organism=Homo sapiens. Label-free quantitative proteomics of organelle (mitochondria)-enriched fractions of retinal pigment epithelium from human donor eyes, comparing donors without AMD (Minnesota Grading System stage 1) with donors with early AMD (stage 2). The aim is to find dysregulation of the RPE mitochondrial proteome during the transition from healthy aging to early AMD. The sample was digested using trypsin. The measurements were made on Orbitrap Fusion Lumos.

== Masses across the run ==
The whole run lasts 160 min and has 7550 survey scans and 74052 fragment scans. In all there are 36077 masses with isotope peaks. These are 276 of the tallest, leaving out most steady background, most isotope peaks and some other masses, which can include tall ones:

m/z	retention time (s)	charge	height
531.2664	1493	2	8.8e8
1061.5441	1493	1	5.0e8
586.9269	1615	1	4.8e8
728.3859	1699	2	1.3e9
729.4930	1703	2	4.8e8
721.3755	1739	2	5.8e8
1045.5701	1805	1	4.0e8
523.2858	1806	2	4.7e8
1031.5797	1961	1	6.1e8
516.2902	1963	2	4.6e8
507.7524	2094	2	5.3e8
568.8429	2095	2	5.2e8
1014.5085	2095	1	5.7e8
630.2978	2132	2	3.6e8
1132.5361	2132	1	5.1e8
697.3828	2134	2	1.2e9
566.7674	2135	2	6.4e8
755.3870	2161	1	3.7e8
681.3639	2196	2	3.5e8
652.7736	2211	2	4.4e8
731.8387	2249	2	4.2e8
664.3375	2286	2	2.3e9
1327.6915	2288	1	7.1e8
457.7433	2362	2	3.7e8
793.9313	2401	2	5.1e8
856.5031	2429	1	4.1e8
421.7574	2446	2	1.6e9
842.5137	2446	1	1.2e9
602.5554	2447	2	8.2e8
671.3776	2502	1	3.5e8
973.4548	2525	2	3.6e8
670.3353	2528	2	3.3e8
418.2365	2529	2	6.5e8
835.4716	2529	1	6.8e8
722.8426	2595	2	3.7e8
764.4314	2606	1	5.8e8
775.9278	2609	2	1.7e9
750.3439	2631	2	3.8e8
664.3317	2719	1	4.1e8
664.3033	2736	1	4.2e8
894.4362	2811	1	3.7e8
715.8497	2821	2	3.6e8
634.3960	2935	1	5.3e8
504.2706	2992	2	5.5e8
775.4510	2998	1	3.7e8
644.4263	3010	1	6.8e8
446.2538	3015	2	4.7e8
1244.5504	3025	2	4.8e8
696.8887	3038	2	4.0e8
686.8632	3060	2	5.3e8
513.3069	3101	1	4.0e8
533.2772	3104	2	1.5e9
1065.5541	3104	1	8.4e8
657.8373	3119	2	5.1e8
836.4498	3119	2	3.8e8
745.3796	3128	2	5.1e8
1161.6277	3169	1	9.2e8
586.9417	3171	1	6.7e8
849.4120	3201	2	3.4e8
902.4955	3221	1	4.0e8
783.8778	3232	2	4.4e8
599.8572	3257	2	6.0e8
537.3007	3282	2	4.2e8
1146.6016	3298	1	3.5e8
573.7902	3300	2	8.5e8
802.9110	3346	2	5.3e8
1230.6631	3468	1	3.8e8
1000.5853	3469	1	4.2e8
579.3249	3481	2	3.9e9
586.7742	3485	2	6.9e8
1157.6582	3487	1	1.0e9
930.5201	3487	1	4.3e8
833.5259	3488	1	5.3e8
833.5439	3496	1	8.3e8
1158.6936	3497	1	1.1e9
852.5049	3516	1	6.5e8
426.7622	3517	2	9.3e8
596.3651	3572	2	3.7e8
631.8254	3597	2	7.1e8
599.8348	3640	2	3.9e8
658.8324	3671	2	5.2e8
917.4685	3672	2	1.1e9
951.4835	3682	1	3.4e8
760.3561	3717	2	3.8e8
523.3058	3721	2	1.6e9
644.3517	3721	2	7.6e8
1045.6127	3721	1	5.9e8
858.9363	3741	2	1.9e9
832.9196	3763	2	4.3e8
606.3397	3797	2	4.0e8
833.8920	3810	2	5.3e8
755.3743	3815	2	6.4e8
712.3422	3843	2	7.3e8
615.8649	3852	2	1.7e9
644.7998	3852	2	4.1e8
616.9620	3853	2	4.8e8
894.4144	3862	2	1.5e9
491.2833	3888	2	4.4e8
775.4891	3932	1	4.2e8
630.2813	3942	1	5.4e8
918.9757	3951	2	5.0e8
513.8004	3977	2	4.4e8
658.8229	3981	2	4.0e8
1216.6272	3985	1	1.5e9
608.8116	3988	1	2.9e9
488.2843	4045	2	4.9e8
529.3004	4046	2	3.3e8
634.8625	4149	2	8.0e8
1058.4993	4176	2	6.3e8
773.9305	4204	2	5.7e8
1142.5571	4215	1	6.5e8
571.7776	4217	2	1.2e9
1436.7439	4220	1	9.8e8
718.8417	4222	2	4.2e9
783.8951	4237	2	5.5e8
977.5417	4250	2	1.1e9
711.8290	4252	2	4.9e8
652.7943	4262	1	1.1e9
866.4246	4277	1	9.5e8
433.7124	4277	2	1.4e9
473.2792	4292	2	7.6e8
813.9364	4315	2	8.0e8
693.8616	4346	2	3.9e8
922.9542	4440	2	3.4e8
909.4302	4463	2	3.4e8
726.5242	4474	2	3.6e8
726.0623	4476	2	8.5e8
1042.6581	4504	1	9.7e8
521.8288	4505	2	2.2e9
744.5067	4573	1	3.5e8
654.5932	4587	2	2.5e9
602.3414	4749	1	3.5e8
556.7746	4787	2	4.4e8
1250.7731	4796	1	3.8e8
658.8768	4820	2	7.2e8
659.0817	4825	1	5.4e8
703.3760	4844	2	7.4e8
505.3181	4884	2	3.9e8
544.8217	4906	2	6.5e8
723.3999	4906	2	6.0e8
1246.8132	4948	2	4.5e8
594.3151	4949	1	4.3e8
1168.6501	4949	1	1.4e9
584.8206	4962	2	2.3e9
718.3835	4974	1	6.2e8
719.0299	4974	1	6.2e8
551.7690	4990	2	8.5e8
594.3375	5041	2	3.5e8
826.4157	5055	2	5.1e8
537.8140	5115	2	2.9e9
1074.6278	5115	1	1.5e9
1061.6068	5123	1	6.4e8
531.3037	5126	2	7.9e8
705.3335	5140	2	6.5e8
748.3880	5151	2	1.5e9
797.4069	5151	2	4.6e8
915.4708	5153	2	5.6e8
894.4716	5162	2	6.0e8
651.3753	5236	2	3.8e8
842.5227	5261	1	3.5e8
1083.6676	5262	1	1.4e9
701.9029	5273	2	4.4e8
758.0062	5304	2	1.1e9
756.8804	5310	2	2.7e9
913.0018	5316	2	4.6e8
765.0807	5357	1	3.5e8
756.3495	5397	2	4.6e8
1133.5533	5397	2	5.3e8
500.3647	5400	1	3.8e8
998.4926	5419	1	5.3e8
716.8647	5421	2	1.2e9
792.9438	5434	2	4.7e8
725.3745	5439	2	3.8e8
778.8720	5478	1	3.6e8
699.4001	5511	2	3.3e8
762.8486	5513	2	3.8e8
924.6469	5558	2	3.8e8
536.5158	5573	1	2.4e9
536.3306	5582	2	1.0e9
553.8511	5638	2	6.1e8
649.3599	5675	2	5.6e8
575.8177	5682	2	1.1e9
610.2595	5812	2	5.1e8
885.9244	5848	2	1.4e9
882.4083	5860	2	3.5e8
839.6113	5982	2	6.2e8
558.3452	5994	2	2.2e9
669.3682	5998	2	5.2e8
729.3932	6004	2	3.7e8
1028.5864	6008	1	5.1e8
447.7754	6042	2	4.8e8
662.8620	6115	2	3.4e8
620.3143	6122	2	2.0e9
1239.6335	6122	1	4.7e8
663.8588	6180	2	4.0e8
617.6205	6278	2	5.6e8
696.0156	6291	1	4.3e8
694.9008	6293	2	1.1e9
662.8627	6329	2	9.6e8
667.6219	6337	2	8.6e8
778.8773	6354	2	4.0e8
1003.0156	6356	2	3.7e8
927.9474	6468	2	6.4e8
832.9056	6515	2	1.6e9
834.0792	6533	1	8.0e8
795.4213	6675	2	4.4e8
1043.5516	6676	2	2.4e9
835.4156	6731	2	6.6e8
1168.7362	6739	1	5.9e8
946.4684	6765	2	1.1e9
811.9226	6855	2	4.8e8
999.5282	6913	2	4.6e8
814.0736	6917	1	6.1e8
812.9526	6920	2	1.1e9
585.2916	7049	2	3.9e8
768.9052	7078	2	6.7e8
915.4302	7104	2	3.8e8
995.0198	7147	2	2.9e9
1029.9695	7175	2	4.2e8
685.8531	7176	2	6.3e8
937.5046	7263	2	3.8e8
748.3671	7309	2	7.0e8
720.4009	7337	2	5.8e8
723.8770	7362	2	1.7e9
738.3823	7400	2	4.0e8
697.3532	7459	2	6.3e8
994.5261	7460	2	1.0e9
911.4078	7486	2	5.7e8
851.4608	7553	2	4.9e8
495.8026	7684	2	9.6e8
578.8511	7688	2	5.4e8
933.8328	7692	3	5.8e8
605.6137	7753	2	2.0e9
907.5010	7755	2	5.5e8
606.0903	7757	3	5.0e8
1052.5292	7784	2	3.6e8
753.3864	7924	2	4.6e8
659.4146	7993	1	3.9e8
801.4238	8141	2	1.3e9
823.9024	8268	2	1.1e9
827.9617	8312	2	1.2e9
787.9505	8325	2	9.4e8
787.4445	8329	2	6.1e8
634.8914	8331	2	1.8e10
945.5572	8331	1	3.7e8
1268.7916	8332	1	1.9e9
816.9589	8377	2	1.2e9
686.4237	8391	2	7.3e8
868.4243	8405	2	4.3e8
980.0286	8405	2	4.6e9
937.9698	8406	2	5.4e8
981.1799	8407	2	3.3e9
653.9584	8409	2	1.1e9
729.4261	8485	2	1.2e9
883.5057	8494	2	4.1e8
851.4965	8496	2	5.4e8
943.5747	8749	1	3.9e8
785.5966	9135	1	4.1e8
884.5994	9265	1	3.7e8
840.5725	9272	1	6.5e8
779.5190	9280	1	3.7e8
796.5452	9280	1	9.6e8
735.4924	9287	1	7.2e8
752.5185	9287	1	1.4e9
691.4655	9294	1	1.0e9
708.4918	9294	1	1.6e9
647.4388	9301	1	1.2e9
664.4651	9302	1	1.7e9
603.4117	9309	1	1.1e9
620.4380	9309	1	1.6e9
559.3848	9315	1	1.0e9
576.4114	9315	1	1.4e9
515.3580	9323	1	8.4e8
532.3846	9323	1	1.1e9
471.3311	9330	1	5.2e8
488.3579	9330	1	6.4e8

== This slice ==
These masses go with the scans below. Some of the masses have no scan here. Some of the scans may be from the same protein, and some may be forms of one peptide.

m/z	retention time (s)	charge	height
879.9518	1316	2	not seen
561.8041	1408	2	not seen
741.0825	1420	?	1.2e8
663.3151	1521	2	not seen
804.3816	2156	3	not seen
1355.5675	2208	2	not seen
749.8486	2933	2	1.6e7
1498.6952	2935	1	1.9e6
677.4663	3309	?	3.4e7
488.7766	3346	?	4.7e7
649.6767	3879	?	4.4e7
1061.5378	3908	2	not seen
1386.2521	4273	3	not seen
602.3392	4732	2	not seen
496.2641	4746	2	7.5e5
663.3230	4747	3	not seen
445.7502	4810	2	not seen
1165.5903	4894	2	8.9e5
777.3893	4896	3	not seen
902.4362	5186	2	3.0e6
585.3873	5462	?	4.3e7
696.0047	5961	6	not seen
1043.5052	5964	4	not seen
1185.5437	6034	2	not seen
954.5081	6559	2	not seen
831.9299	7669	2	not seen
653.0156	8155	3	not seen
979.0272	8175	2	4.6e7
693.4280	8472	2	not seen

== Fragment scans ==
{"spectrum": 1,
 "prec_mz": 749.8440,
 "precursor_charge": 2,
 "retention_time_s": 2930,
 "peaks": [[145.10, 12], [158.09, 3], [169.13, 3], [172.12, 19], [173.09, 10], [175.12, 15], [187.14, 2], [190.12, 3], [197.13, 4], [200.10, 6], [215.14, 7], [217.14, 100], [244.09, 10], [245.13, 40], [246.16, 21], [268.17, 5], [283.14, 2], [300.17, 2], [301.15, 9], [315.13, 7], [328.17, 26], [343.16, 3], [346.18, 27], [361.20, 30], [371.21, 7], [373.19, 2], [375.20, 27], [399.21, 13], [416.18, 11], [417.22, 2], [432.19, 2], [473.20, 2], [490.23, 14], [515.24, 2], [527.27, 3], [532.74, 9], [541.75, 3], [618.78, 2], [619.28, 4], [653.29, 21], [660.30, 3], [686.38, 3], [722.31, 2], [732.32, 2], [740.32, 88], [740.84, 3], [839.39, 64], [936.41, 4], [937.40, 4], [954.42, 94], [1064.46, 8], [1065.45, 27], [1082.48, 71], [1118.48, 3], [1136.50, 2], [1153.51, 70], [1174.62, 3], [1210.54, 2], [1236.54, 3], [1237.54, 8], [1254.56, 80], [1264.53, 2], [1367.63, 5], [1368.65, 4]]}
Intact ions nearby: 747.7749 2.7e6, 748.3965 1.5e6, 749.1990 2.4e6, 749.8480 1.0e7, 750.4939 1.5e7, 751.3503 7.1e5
Peptide: MLTAQDVSYDEAR
Confidence: high
Protein: Spectrin beta chain, non-erythrocytic 2 (SPTBN2, O15020)
Ions assigned:
int. TA-CO 145.10
y1-NH3 158.09
int. TA 173.09
y1 175.12
int. LT-CO 187.14
int. LT-H2O 197.13
int. AQ 200.10
int. LT 215.14
a2 217.14
int. QD 244.09
b2 245.13
y2 246.16
int. TAQ-H2O 283.14
int. TAQ 301.15
int. AQD 315.13
b3-H2O 328.17
int. QDV 343.16
b3 346.18
y3 375.20
b4-H2O 399.21
int. TAQD 416.18
b4 417.22
y4-NH3 473.20
y4 490.23
b5-H2O 527.27
y9-H2O++ 532.74
y9++ 541.75
y11-H2O++ 618.78
y11-NH3++ 619.28
y5 653.29
b6 660.30
y6-H2O 722.31
y6 740.32
parent-H2O++ 740.84
y7 839.39
y8-H2O 936.41
y8-NH3 937.40
y8 954.42
y9-H2O 1064.46
y9-NH3 1065.45
y9 1082.48
y10-NH3 1136.50
y10 1153.51
y11-H2O 1236.54
y11-NH3 1237.54
y11 1254.56

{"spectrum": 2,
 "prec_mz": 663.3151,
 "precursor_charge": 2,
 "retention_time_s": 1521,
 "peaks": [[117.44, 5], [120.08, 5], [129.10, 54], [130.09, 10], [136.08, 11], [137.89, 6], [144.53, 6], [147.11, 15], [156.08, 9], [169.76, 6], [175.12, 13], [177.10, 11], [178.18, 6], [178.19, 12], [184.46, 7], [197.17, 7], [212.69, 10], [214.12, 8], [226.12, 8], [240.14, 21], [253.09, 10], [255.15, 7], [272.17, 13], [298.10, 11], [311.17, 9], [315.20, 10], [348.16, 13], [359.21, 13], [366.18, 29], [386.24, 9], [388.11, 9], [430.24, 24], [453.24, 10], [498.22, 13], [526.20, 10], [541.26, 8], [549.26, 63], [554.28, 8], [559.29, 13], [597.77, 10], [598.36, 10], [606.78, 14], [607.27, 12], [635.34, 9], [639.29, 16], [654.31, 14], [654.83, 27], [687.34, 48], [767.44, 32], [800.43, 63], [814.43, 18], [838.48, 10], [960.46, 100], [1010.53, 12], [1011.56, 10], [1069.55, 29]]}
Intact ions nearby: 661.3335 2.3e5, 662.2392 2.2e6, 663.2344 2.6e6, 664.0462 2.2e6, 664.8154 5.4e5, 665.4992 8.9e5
Peptide: LDHC(cam)LQEASPR
Confidence: high
Protein: GH3 domain-containing protein (GHDC, Q8N2G8)
Ions assigned:
y1 175.12
int. DH 253.09
y2-NH3 255.15
y2 272.17
int. HC(cam) 298.10
b3-H2O 348.16
y3 359.21
b3 366.18
y4 430.24
a4 498.22
b4 526.20
y9++ 549.26
y5 559.29
y10-H2O++ 597.77
y10++ 606.78
b5 639.29
parent-H2O++ 654.31
y6 687.34
y7 800.43
y8 960.46

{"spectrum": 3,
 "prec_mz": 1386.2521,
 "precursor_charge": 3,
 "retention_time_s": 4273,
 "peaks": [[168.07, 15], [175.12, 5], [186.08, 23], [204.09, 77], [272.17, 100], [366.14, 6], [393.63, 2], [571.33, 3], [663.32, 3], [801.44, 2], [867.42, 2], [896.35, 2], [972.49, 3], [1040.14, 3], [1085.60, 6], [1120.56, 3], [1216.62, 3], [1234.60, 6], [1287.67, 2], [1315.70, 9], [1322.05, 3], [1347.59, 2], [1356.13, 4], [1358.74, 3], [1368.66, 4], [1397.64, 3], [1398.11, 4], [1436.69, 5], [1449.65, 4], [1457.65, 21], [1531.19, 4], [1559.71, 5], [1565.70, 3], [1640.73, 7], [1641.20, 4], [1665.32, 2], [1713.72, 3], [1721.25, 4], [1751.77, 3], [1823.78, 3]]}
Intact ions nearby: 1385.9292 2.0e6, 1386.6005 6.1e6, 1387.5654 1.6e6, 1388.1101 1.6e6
Peptide: HNNDTQHIWESDSNEFSVIADPR carrying about 1445 Da of N-glycan of unsettled composition, taking the precursor as the M+1 isotope peak
Confidence: fairly high
Protein: Endoplasmin (HSP90B1, P14625)
Ions assigned:
oxonium HexNAc-2H2O 168.07
y1 175.12
oxonium HexNAc-H2O 186.08
oxonium HexNAc 204.09
y2 272.17
oxonium HexHexNAc 366.14
y5 571.33
y11 1234.60
Y0++ 1356.13
y13 1436.69
Y1++ 1457.65
y14 1565.70
Y4++ 1721.25
y15 1751.77

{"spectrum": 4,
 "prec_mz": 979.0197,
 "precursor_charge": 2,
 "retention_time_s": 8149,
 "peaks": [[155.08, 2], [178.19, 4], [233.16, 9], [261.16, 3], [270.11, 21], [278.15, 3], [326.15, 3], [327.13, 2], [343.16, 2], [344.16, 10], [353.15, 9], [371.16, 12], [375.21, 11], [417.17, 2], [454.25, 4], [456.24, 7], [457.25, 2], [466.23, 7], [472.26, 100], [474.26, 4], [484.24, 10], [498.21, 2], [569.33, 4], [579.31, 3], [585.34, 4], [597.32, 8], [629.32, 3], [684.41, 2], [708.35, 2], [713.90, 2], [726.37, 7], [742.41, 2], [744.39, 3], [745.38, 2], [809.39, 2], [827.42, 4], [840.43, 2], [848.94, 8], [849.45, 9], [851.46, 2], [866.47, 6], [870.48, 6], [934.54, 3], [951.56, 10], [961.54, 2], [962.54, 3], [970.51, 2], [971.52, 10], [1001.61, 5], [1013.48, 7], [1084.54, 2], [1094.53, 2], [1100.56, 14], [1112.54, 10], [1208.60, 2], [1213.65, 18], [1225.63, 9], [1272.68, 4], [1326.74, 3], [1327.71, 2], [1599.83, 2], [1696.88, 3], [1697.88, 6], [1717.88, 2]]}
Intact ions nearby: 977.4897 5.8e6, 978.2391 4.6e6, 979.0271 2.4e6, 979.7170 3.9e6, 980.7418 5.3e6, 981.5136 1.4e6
Peptide: IFPGDTILETGEVIPPMK
Confidence: high
Protein: NADH dehydrogenase [ubiquinone] 1 beta subcomplex subunit 6 (NDUFB6, O95139)
Ions assigned:
int. PG 155.08
a2 233.16
b2 261.16
int. PGD 270.11
y2 278.15
int. PPM 326.15
int. PGDT 371.16
y3 375.21
y4-H2O 454.25
y4 472.26
int. PGDTI 484.24
y5 585.34
int. PGDTIL 597.32
y6 684.41
b7 744.39
y16-NH3++ 840.43
y16++ 848.94
y16++ M+1 849.45
y8 870.48
parent-NH3++ 970.51
y9 971.52
y10 1100.56
y11 1213.65
y12 1326.74
y15 1599.83
y16 1696.88
y16 M+1 1697.88

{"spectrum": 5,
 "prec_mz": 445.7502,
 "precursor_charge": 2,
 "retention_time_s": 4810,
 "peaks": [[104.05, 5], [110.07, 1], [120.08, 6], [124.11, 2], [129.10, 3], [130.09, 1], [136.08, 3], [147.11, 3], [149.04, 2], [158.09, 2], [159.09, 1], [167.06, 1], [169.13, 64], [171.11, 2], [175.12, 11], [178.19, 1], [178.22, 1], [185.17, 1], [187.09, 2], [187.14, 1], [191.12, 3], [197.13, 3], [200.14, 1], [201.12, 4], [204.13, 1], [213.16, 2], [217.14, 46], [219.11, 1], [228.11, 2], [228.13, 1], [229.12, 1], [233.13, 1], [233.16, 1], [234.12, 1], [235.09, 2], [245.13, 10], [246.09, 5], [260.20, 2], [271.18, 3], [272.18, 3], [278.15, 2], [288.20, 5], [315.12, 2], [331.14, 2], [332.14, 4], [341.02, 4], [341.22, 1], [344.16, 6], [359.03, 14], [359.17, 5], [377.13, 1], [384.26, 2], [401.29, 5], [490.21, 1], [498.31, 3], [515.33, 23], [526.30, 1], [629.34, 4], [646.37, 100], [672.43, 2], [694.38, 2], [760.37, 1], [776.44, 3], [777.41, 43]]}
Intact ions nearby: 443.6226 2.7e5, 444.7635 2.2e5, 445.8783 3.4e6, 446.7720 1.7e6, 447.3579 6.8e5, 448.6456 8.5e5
Peptide: LMMNLLR
Confidence: high
Protein: Calcium-binding protein 39 (CAB39, Q9Y376) (or a close relative)
Ions assigned:
imm. M 104.05
y1-NH3 158.09
y1 175.12
int. NL-CO 200.14
a2 217.14
int. NL 228.13
b2 245.13
int. MN 246.09
y2-NH3 271.18
y2 288.20
int. NLL 341.22
int. MNL 359.17
int. MMN 377.13
y3-NH3 384.26
y3 401.29
b4 490.21
y4-NH3 498.31
y4 515.33
y5-NH3 629.34
y5 646.37
y6 777.41

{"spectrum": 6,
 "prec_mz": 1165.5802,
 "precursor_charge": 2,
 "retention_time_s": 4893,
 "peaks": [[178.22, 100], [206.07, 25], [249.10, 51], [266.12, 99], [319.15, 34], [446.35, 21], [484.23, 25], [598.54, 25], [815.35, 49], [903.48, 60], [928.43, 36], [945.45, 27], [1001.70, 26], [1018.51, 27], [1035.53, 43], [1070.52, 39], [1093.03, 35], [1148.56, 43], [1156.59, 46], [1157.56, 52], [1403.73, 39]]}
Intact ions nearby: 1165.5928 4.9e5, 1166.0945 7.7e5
Peptide: HQAFMAELAANKDWLDKVDK
Confidence: fairly high
Protein: Spectrin beta chain, non-erythrocytic 2 (SPTBN2, O15020)
Ions assigned:
b2-NH3 249.10
b2 266.12
b3-H2O 319.15
b4 484.23
b7 815.35
y7 903.48
b8 928.43
y8 1018.51
b10 1070.52
parent-H2O++ 1156.59

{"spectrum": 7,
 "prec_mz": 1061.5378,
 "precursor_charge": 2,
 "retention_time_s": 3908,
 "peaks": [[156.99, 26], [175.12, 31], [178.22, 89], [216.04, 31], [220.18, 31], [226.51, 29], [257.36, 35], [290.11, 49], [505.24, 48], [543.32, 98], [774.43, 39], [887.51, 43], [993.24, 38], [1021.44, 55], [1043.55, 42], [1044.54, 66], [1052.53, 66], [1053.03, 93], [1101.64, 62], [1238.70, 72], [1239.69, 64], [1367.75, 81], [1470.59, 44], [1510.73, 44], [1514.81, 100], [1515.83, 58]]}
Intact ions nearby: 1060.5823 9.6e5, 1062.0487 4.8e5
Peptide: GSYTAQFEHTILLRPTC(cam)K
Confidence: fairly high
Protein: Methionine aminopeptidase 2 (METAP2, P50579)
Ions assigned:
b3-H2O 290.11
y4 505.24
y6 774.43
y7 887.51
b9 1021.44
parent-H2O++ 1052.53
parent-NH3++ 1053.03
y9 1101.64
y10 1238.70
y11 1367.75
y12 1514.81

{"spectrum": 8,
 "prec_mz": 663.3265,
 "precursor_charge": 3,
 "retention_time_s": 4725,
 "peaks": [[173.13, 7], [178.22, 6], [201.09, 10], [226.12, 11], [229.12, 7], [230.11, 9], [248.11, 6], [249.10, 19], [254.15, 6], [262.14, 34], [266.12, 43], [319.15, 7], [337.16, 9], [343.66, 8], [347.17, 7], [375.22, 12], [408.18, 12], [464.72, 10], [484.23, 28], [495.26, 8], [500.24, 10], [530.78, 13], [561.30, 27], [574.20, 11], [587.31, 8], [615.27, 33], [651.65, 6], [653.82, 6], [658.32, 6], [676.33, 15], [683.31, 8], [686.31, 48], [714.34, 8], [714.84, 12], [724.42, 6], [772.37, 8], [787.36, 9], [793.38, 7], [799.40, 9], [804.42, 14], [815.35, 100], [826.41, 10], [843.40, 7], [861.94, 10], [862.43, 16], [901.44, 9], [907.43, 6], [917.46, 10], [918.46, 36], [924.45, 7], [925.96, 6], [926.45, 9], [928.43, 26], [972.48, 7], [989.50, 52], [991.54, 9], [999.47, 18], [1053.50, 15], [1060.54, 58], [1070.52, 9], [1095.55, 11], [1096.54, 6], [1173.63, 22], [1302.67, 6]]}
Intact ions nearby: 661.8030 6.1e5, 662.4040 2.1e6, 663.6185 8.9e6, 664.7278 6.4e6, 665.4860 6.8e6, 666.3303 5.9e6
Relative to scan 6, this peptide measures about 342.19 Da lighter. Shared peaks include that scan's b2, b4, b7, b8 and b10. Shifted by that mass: that scan's y7 to 561.30 (y4 here), y8 to 676.33 (y5 here).
Peptide: HQAFMAELAANKDWLDK
Confidence: high
Protein: Spectrin beta chain, non-erythrocytic 2 (SPTBN2, O15020)
Ions assigned:
int. AE 201.09
int. LD 229.12
b2-H2O 248.11
b2-NH3 249.10
y2 262.14
b2 266.12
b3-H2O 319.15
b3 337.16
b6++ 343.66
int. QAF 347.17
y3 375.22
b7++ 408.18
b8++ 464.72
b4 484.23
y8++ 495.26
b9++ 500.24
y9++ 530.78
y4 561.30
y10++ 587.31
b5 615.27
y5-H2O 658.32
y5 676.33
b6 686.31
b13++ 714.34
b13++ M+1 714.84
a7 787.36
y6 804.42
b7 815.35
y14++ 826.41
y15++ 861.94
y7-NH3 901.44
y16-NH3++ 917.46
y7 918.46
y16++ 925.96
y16++ M+1 926.45
b8 928.43
y8-NH3 972.48
y8 989.50
b9 999.47
y9 1060.54
b10 1070.52
y10 1173.63
y11 1302.67

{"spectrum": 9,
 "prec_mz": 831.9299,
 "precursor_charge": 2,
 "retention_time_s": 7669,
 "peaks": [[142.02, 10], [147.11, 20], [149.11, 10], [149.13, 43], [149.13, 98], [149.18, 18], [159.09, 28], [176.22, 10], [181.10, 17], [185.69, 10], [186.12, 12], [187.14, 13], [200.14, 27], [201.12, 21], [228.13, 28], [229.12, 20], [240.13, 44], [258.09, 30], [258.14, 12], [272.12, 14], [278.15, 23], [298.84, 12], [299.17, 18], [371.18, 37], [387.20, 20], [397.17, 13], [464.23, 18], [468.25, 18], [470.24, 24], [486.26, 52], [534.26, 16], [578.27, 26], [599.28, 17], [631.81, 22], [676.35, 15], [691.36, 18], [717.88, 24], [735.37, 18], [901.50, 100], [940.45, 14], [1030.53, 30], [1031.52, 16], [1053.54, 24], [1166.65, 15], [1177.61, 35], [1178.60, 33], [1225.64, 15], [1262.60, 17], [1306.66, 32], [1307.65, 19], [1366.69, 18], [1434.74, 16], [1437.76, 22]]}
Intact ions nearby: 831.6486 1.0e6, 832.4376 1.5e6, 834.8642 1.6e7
Peptide: VEKEFEPLLNWMK
Confidence: high
Protein: Endoplasmin (HSP90B1, P14625)
Ions assigned:
y1 147.11
imm. W 159.09
a2 201.12
b2 229.12
y2 278.15
y3 464.23
b4-H2O 468.25
b4 486.26
int. EKEF 534.26
y4 578.27
y5 691.36
y11++ 717.88
y7 901.50
y8 1030.53
y9 1177.61
y10 1306.66
y11 1434.74

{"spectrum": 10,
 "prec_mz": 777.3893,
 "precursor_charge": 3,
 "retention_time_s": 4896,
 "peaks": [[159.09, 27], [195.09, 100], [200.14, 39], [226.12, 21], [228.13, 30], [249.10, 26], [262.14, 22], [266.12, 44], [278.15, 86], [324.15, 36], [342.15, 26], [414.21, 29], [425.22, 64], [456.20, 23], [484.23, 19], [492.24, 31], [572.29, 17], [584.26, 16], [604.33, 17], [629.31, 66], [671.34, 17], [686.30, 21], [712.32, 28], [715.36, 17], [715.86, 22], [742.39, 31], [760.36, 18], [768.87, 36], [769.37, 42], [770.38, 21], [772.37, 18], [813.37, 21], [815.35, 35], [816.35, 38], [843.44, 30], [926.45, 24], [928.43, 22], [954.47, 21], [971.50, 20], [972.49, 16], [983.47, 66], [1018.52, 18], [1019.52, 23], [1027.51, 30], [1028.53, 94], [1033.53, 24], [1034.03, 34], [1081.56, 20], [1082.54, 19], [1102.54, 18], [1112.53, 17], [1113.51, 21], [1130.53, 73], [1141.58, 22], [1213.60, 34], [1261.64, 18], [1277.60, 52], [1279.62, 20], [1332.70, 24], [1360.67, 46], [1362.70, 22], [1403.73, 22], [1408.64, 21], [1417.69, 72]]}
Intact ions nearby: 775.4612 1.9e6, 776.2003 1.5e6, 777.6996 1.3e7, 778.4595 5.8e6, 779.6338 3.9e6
The same neutral mass as scan 6, in a different charge state and at about the same time. The peaks in common include scan 6's b2, b4, b7, b8 and y8.
Peptide: HQAFMAELAANKDWLDKVDK
Confidence: fairly high
Protein: Spectrin beta chain, non-erythrocytic 2 (SPTBN2, O15020)
Ions assigned:
imm. W 159.09
b2-NH3 249.10
y2 262.14
b2 266.12
b4 484.23
b11-NH3++ 584.26
y5 604.33
b6 686.30
b7 815.35
b8 928.43
y8 1018.52
y8 M+1 1019.52
Probably mixed in: HGFNQQTLGFFMK, charge 2, m/z 777.88; its peaks: b2 195.09, y2 278.15, b3 342.15, y3 425.22, b4 456.20, y4 572.29, y5 629.31, b6 712.32, y6 742.39, b7 813.37, y7 843.44, b8 926.45, y8 971.50, b9 983.47, b10 1130.53, y10 1213.60, b11 1277.60, y11 1360.67, b12 1408.64, y12 1417.69

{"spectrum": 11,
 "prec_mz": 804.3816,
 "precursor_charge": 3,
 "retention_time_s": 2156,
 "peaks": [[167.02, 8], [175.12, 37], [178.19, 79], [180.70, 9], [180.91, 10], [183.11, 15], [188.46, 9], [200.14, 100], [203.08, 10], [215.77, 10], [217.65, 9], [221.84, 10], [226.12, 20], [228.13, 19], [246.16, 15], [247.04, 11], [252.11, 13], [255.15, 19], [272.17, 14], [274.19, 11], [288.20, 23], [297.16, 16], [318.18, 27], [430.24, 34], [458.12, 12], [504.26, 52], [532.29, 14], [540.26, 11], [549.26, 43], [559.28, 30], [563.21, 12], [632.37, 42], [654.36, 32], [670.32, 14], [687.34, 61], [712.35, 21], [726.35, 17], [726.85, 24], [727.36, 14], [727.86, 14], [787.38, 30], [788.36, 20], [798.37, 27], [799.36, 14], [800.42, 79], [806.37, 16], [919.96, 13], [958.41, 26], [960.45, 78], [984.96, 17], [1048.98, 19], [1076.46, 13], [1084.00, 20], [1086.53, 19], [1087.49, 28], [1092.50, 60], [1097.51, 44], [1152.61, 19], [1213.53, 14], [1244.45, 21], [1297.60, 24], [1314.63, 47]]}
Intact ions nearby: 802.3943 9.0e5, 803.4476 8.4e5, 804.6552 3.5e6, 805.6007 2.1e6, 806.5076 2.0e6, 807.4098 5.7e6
Relative to scan 2, the neutral mass is about 1085.51 Da heavier. Shared peaks include scan 2's y1, y2, y4, y5, y6, y7, y8 and y9++.
Peptide: NLSEENRDKLDHC(cam)LQEASPR
Confidence: high
Protein: GH3 domain-containing protein (GHDC, Q8N2G8)
Ions assigned:
y1 175.12
a2 200.14
b2 228.13
y2-NH3 255.15
y2 272.17
b3-H2O 297.16
y4 430.24
y9-H2O++ 540.26
y9++ 549.26
y5 559.28
y6-NH3 670.32
y6 687.34
b12++ 726.35
b12++ M+1 726.85
y12++ 727.36
y12++ M+1 727.86
parent-H2O+++ 798.37
y7 800.42
b13++ 806.37
y15++ 919.96
b8 958.41
y8 960.45
y17++ 1048.98
y18-NH3++ 1084.00
b9 1086.53
y18++ 1092.50
y9 1097.51
b11-NH3 1297.60
b11 1314.63

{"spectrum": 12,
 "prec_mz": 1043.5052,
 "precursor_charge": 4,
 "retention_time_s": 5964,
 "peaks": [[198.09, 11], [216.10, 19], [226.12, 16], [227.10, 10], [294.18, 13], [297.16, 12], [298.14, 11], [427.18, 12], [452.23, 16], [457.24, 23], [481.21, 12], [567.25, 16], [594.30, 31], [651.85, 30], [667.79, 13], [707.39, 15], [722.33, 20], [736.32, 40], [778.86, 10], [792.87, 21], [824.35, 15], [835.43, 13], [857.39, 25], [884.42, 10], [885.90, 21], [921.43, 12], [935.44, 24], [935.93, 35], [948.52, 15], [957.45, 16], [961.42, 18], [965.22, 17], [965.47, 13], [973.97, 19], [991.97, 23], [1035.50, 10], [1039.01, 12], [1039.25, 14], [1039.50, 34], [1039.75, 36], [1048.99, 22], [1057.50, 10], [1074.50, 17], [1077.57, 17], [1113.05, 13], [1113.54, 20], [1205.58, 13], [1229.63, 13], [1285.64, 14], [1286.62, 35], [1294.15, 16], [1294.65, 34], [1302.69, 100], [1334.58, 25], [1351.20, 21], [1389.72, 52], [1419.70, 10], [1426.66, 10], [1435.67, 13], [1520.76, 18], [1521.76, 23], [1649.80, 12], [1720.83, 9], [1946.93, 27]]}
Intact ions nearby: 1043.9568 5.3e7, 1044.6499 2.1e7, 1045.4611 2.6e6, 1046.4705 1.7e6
Peptide: NTVHDQEHIMEHLEGVINKPEAEMSPQELQLHYFK
Confidence: high
Protein: Multiple coagulation factor deficiency protein 2 (MCFD2, Q8NI22)
Ions assigned:
b2-H2O 198.09
b2 216.10
int. PQ 226.12
int. PE 227.10
y2 294.18
b3-H2O 297.16
b3-NH3 298.14
int. PEAE 427.18
b4 452.23
y3 457.24
b8++ 481.21
b5 567.25
y4 594.30
y10++ 651.85
b11++ 667.79
y5 707.39
b12++ 736.32
b13++ 792.87
b7 824.35
b14++ 857.39
b23+++ 884.42
b15++ 885.90
b16++ 935.44
b16++ M+1 935.93
y7 948.52
b8 961.42
y16++ 973.97
b17++ 991.97
parent-H2O++++ 1039.01
parent-NH3++++ 1039.25
parent-NH3++++ M+1 1039.50
parent-NH3++++ M+2 1039.75
b18++ 1048.99
b9 1074.50
y8 1077.57
b19++ 1113.05
y21++ 1229.63
y22++ 1294.15
y22++ M+1 1294.65
y10 1302.69
b11 1334.58
y11 1389.72
b25-NH3++ 1426.66
y12 1520.76
y12 M+1 1521.76
y13 1649.80
y14 1720.83
y16 1946.93

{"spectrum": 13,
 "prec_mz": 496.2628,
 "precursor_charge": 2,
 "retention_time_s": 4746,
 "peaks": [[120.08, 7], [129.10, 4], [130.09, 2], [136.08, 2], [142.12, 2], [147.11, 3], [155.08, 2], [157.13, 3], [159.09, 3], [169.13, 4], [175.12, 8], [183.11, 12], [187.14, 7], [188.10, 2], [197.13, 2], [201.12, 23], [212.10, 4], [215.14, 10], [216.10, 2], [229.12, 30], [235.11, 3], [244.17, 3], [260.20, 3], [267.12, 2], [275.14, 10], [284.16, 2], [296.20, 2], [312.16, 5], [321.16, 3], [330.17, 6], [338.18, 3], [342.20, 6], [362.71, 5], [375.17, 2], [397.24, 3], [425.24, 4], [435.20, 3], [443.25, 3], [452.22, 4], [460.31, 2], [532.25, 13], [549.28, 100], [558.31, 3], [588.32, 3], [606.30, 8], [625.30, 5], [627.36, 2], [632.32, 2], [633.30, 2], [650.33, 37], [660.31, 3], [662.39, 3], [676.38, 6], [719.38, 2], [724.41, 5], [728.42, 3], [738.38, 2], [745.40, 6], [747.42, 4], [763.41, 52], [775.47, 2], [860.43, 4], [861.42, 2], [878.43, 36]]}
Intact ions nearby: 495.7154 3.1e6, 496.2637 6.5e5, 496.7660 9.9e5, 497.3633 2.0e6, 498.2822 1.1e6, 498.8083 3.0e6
Peptide: LDLTPNYR
Confidence: high
Protein: Amino acid transporter heavy chain SLC3A2 (SLC3A2, P08195)
Ions assigned:
imm. Y 136.08
y1 175.12
int. LT-CO 187.14
int. LT-H2O 197.13
a2 201.12
int. PN 212.10
int. LT 215.14
b2 229.12
y4++ 275.14
int. DLT-H2O 312.16
y2-NH3 321.16
int. DLT 330.17
y2 338.18
b3 342.20
int. PNY 375.17
b4-H2O 425.24
y3-NH3 435.20
b4 443.25
y3 452.22
y4-NH3 532.25
y4 549.28
y5-H2O 632.32
y5-NH3 633.30
y5 650.33
y6-H2O 745.40
y6 763.41
y7-H2O 860.43
y7 878.43

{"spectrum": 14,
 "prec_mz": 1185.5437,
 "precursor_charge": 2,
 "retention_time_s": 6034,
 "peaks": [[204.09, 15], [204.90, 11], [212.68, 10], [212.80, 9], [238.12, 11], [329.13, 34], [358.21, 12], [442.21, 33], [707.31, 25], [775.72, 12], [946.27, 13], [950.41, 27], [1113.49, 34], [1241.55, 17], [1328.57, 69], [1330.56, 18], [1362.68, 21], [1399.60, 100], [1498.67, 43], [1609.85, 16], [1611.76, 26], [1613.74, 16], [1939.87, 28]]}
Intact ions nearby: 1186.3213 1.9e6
Peptide: LTESPC(cam)ALVASQYGWSGNME(me)R
Confidence: very low
Other candidates: LTESPC(cam)ALVASQYGWSGNMER(me) (very low)
These differ only in where the modification sits.
Protein: Endoplasmin (HSP90B1, P14625), if the peptide is right
Ions assigned, taking the likeliest candidate:
int. PC(cam)AL 442.21
y6 707.31
y8 950.41
y9 1113.49
y11 1328.57
y12 1399.60
y13 1498.67
y14 1611.76
y17 1939.87

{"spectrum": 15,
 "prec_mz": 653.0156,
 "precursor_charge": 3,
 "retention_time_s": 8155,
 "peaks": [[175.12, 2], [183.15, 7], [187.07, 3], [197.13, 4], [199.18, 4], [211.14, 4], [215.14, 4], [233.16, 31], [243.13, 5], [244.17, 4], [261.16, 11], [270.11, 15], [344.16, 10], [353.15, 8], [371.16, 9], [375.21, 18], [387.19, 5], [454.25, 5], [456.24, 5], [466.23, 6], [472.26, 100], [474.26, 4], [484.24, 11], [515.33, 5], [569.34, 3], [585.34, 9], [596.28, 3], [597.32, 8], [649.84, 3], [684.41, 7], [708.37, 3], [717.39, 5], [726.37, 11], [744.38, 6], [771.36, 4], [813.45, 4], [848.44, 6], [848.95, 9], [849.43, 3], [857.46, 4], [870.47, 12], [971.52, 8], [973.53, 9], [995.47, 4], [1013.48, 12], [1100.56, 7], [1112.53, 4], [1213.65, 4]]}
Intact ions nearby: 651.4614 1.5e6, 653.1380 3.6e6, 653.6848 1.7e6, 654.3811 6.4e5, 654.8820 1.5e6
Same neutral mass as scan 4, at another charge and at about the same time. Shared peaks include that scan's y4, y5, y6, y8, y9, y10, y11 and y16++.
Peptide: IFPGDTILETGEVIPPMK
Confidence: high
Protein: NADH dehydrogenase [ubiquinone] 1 beta subcomplex subunit 6 (NDUFB6, O95139)
Ions assigned:
int. IP-CO 183.15
int. GE 187.07
int. TI-H2O 197.13
int. IP 211.14
int. TI 215.14
a2 233.16
int. LE 243.13
b2 261.16
int. PGD 270.11
int. PGDT 371.16
y3 375.21
y4-H2O 454.25
y4 472.26
int. PGDTI 484.24
y5 585.34
int. PGDTIL 597.32
y6 684.41
b7 744.38
y7 813.45
y16++ 848.95
y8 870.47
y9 971.52
y10 1100.56
y11 1213.65

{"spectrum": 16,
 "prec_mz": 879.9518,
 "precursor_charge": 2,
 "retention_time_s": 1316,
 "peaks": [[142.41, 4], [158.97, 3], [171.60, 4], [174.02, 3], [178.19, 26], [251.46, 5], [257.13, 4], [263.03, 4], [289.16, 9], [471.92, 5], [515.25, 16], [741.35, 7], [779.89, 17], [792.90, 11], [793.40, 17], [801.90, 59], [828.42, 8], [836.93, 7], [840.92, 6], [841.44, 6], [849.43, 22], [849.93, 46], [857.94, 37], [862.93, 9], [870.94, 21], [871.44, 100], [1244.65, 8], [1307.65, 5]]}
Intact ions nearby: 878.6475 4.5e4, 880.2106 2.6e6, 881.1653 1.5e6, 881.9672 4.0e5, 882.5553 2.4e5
Peptide: TPPRPQGQRPEPENR
Confidence: fairly high
Protein: E3 ubiquitin-protein ligase RNF185 (RNF185, Q96GF1)
Ions assigned:
y2 289.16
y4 515.25
y6 741.35
b14++ 792.90
b14++ M+1 793.40
parent-H2O++ 870.94
parent-NH3++ 871.44
b11 1244.65
y11 1307.65

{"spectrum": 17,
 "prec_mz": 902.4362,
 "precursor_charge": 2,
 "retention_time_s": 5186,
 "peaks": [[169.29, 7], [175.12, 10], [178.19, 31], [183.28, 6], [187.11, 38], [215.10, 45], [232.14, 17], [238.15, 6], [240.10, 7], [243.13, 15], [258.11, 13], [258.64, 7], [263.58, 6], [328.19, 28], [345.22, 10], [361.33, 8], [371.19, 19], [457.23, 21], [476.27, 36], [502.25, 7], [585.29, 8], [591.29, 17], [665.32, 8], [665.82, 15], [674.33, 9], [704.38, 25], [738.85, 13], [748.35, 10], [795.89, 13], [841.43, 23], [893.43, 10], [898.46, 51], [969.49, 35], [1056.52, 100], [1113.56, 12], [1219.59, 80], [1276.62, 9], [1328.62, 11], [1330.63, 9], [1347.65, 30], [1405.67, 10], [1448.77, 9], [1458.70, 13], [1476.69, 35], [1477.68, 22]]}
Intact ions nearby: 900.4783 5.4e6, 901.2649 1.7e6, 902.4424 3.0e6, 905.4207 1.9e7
Peptide: DVIEQYSAGHLDMLGR
Confidence: high
Protein: Potassium voltage-gated channel subfamily KQT member 4 (KCNQ4, P56696)
Ions assigned:
y1 175.12
a2 187.11
b2 215.10
y2 232.14
int. EQ-H2O 240.10
int. IE 243.13
int. EQ 258.11
b3 328.19
y3 345.22
int. IEQ 371.19
b4 457.23
y4 476.27
b5 585.29
y5 591.29
y12-H2O++ 665.32
y12-NH3++ 665.82
y12++ 674.33
y6 704.38
y13++ 738.85
b6 748.35
y7 841.43
parent-H2O++ 893.43
y8 898.46
y9 969.49
y10 1056.52
y11 1219.59
b12 1328.62
y12-NH3 1330.63
y12 1347.65
y13 1476.69

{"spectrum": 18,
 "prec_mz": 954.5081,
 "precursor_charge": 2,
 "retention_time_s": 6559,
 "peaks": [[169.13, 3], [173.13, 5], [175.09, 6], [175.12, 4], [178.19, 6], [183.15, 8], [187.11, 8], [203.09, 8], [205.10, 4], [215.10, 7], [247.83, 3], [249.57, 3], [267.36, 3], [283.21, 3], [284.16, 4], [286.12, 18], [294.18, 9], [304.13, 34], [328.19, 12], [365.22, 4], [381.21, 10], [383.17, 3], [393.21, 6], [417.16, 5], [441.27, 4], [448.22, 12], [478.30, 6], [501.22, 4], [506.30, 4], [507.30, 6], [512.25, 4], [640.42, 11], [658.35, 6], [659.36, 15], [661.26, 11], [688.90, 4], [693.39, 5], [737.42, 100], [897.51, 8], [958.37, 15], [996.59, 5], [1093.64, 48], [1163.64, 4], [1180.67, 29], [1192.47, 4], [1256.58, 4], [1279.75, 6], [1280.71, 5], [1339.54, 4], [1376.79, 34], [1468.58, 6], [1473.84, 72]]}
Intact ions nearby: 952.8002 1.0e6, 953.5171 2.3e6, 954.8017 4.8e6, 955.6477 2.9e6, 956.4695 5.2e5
Peptide: AMTMPPVSPVGAEGPVVLR
Confidence: high
Protein: Spectrin beta chain, non-erythrocytic 2 (SPTBN2, O15020)
Ions assigned:
a2 175.09
y1 175.12
int. VS 187.11
b2 203.09
int. PVS 284.16
b3-H2O 286.12
int. PPV 294.18
b3 304.13
int. PPVS 381.21
b4-H2O 417.16
y6 640.42
y14++ 688.90
y15++ 737.42
y9 897.51
y10 996.59
y11 1093.64
y12-NH3 1163.64
y12 1180.67
y13 1279.75
y14 1376.79
y15 1473.84

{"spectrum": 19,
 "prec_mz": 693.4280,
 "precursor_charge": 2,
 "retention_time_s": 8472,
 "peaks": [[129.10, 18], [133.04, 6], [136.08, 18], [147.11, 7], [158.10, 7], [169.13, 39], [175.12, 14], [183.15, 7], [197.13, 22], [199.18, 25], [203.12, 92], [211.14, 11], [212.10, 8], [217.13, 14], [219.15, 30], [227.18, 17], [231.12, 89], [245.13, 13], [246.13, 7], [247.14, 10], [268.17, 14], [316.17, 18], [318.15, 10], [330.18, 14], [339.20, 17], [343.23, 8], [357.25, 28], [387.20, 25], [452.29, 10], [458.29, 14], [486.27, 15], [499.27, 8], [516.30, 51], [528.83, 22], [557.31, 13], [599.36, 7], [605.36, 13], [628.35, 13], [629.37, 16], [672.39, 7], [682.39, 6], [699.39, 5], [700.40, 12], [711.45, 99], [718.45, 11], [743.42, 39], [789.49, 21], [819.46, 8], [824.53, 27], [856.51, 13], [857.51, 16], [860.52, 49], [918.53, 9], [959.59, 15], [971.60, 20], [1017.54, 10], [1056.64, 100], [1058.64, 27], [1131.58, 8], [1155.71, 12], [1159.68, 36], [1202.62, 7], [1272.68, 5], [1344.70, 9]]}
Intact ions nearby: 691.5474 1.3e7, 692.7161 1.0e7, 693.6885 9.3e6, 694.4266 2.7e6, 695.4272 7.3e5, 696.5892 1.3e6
Peptide: no confident match

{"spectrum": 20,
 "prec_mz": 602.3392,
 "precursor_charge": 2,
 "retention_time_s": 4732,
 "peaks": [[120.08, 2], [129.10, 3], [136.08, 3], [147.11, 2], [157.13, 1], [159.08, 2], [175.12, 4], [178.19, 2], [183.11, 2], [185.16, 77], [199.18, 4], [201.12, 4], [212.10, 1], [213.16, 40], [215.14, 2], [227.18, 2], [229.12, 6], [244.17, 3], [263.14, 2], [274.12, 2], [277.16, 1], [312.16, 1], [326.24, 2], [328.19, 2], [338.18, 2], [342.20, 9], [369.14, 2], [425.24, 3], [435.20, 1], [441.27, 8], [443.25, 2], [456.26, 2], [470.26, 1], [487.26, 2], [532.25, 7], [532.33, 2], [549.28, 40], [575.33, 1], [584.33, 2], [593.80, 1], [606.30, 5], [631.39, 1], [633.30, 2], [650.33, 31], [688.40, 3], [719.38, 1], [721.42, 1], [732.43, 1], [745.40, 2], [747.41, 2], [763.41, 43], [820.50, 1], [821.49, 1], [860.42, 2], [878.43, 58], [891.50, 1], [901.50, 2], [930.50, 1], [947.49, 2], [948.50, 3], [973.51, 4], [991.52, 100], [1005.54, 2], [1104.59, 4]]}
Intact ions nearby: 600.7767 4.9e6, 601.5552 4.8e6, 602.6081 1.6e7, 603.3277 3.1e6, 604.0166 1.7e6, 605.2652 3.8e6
Compared with scan 13, this peptide measures about 212.15 Da heavier. The peaks in common include scan 13's y1, y2, y4, y5, y6 and y7. Shifted by that mass: scan 13's b2 to 441.27 (b4 here).
Peptide: VILDLTPNYR
Confidence: high
Protein: Amino acid transporter heavy chain SLC3A2 (SLC3A2, P08195)
Ions assigned:
imm. Y 136.08
y1 175.12
a2 185.16
int. IL-CO 199.18
int. LD-CO 201.12
int. PN 212.10
b2 213.16
int. LT 215.14
int. IL 227.18
int. LD 229.12
b3 326.24
y2 338.18
int. ILD 342.20
y3-NH3 435.20
b4 441.27
int. LDLT 443.25
y8-H2O++ 487.26
y4-NH3 532.25
y4 549.28
y5-NH3 633.30
y5 650.33
y6-H2O 745.40
y6 763.41
y7-H2O 860.42
y7 878.43
y8-H2O 973.51
y8 991.52
y9 1104.59

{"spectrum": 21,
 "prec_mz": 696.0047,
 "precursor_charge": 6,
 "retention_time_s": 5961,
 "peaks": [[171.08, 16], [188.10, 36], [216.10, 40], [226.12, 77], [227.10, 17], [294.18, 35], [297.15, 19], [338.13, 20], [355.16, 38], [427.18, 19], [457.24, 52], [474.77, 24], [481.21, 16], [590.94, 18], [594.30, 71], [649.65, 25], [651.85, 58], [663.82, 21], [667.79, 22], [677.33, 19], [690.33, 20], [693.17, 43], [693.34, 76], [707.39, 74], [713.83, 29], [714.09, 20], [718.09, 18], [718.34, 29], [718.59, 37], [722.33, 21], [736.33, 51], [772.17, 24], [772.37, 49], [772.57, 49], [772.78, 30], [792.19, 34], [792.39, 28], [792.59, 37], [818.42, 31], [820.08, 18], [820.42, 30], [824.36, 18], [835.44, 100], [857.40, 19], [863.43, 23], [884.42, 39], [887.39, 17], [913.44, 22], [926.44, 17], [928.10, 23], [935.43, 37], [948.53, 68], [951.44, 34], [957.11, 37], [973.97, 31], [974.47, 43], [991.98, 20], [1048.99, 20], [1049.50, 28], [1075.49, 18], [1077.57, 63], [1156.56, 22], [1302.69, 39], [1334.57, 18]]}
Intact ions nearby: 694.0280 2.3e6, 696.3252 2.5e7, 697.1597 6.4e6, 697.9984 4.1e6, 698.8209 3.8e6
The same neutral mass as scan 12, at another charge and at about the same time. The peaks in common include that scan's y3, y4, y5, y7, y8, y10, y10++ and y16++.
Peptide: NTVHDQEHIMEHLEGVINKPEAEMSPQELQLHYFK
Confidence: high
Protein: Multiple coagulation factor deficiency protein 2 (MCFD2, Q8NI22)
Ions assigned:
a2 188.10
b2 216.10
int. PQ 226.12
int. PE 227.10
y2 294.18
b3-H2O 297.15
int. PQE 355.16
int. PEAE 427.18
y3 457.24
y7++ 474.77
b8++ 481.21
b15+++ 590.94
y4 594.30
y16+++ 649.65
y10++ 651.85
b11++ 667.79
parent-NH3^6 693.17
parent-NH3^6 M+1 693.34
y5 707.39
b12++ 736.33
y6-NH3 818.42
y21+++ 820.08
y21+++ M+1 820.42
b7 824.36
y6 835.44
b23+++ 884.42
b24+++ 928.10
b16++ 935.43
y7 948.53
b25+++ 957.11
y16++ 973.97
y16++ M+1 974.47
b17++ 991.98
b18++ 1048.99
b18++ M+1 1049.50
y8 1077.57
y10 1302.69
b11 1334.57

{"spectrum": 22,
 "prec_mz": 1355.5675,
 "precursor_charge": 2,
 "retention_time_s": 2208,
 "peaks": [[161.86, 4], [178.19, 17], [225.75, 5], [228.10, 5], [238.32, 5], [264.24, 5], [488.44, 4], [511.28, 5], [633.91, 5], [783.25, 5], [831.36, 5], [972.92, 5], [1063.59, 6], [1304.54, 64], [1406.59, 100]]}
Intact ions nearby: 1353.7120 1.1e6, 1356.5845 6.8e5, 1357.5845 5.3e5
Peptide: HSDDNGQNHLEGQMNFNADSSQHK
Confidence: low
Protein: Glycoprotein-N-acetylgalactosamine 3-beta-galactosyltransferase 1 (C1GALT1, Q9NS00), if the peptide is right
Ions assigned:
b12 1304.54
y12 1406.59

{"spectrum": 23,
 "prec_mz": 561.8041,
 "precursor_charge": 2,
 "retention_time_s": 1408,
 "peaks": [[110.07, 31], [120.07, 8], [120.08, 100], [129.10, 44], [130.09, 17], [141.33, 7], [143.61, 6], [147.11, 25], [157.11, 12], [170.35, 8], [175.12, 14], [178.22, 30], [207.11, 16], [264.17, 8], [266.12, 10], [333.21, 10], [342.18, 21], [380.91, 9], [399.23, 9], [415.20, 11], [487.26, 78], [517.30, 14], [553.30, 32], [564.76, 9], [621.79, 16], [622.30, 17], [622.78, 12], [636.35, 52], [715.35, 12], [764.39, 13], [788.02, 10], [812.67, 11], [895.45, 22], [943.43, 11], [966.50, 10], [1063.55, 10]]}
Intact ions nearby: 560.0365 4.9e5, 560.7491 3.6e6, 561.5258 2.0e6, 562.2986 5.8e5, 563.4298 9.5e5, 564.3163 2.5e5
Peptide: RAPVPDGAPSR
Confidence: fairly high
Protein: Potassium voltage-gated channel subfamily KQT member 4 (KCNQ4, P56696)
Ions assigned:
y1-H2O 157.11
y1 175.12
y3-NH3 342.18
y5 487.26
parent-NH3++ 553.30
b6 636.35
b8 764.39
y9 895.45
y10 966.50

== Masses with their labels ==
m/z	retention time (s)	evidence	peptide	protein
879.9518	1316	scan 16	TPPRPQGQRPEPENR	RNF185
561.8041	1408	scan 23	RAPVPDGAPSR	KCNQ4
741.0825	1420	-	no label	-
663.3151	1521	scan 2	LDHC(cam)LQEASPR	GHDC
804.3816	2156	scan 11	NLSEENRDKLDHC(cam)LQEASPR	GHDC
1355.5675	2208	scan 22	HSDDNGQNHLEGQMNFNADSSQHK (uncertain)	C1GALT1, if the peptide is right
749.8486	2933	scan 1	MLTAQDVSYDEAR	SPTBN2
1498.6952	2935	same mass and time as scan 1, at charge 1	MLTAQDVSYDEAR	SPTBN2
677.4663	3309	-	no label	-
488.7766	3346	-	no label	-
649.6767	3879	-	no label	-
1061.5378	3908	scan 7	GSYTAQFEHTILLRPTC(cam)K	METAP2
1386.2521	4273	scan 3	HNNDTQHIWESDSNEFSVIADPR plus an N-glycan near 1445 Da; its composition is open, taking the precursor as the M+1 isotope peak	HSP90B1
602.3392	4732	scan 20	VILDLTPNYR	SLC3A2
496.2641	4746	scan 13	LDLTPNYR	SLC3A2
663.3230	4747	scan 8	HQAFMAELAANKDWLDK	SPTBN2
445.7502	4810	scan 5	LMMNLLR	CAB39 (or a close relative)
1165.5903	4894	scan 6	HQAFMAELAANKDWLDKVDK	SPTBN2
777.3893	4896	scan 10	HQAFMAELAANKDWLDKVDK	SPTBN2
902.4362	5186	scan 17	DVIEQYSAGHLDMLGR	KCNQ4
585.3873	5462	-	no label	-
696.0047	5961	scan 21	NTVHDQEHIMEHLEGVINKPEAEMSPQELQLHYFK	MCFD2
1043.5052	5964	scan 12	NTVHDQEHIMEHLEGVINKPEAEMSPQELQLHYFK	MCFD2
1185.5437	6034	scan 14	LTESPC(cam)ALVASQYGWSGNME(me)R (only a guess)	HSP90B1, if the peptide is right
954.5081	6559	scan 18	AMTMPPVSPVGAEGPVVLR	SPTBN2
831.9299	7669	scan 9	VEKEFEPLLNWMK	HSP90B1
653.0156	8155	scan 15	IFPGDTILETGEVIPPMK	NDUFB6
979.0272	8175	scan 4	IFPGDTILETGEVIPPMK	NDUFB6
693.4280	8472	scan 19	no label	-

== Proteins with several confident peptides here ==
- Scans 1, 6, 8, 10 and 18: 4 peptides of Spectrin beta chain, non-erythrocytic 2 (SPTBN2, O15020). These scans cover residues 1298-1310, 1319-1338 and 2352-2370 of its 2390 residues.
- Scans 2 and 11: 2 peptides of GH3 domain-containing protein (GHDC, Q8N2G8). These scans cover residues 450-469 of its 530 residues.
- Scans 3 and 9: 2 peptides of Endoplasmin (HSP90B1, P14625). These scans cover residues 215-237 and 611-623 of its 803 residues. Scan 14 may belong here too.
- Scans 13 and 20: 2 peptides of Amino acid transporter heavy chain SLC3A2 (SLC3A2, P08195). These scans cover residues 304-313 of its 630 residues.
- Scans 17 and 23: 2 peptides of Potassium voltage-gated channel subfamily KQT member 4 (KCNQ4, P56696). These scans cover residues 401-411 and 560-575 of its 695 residues.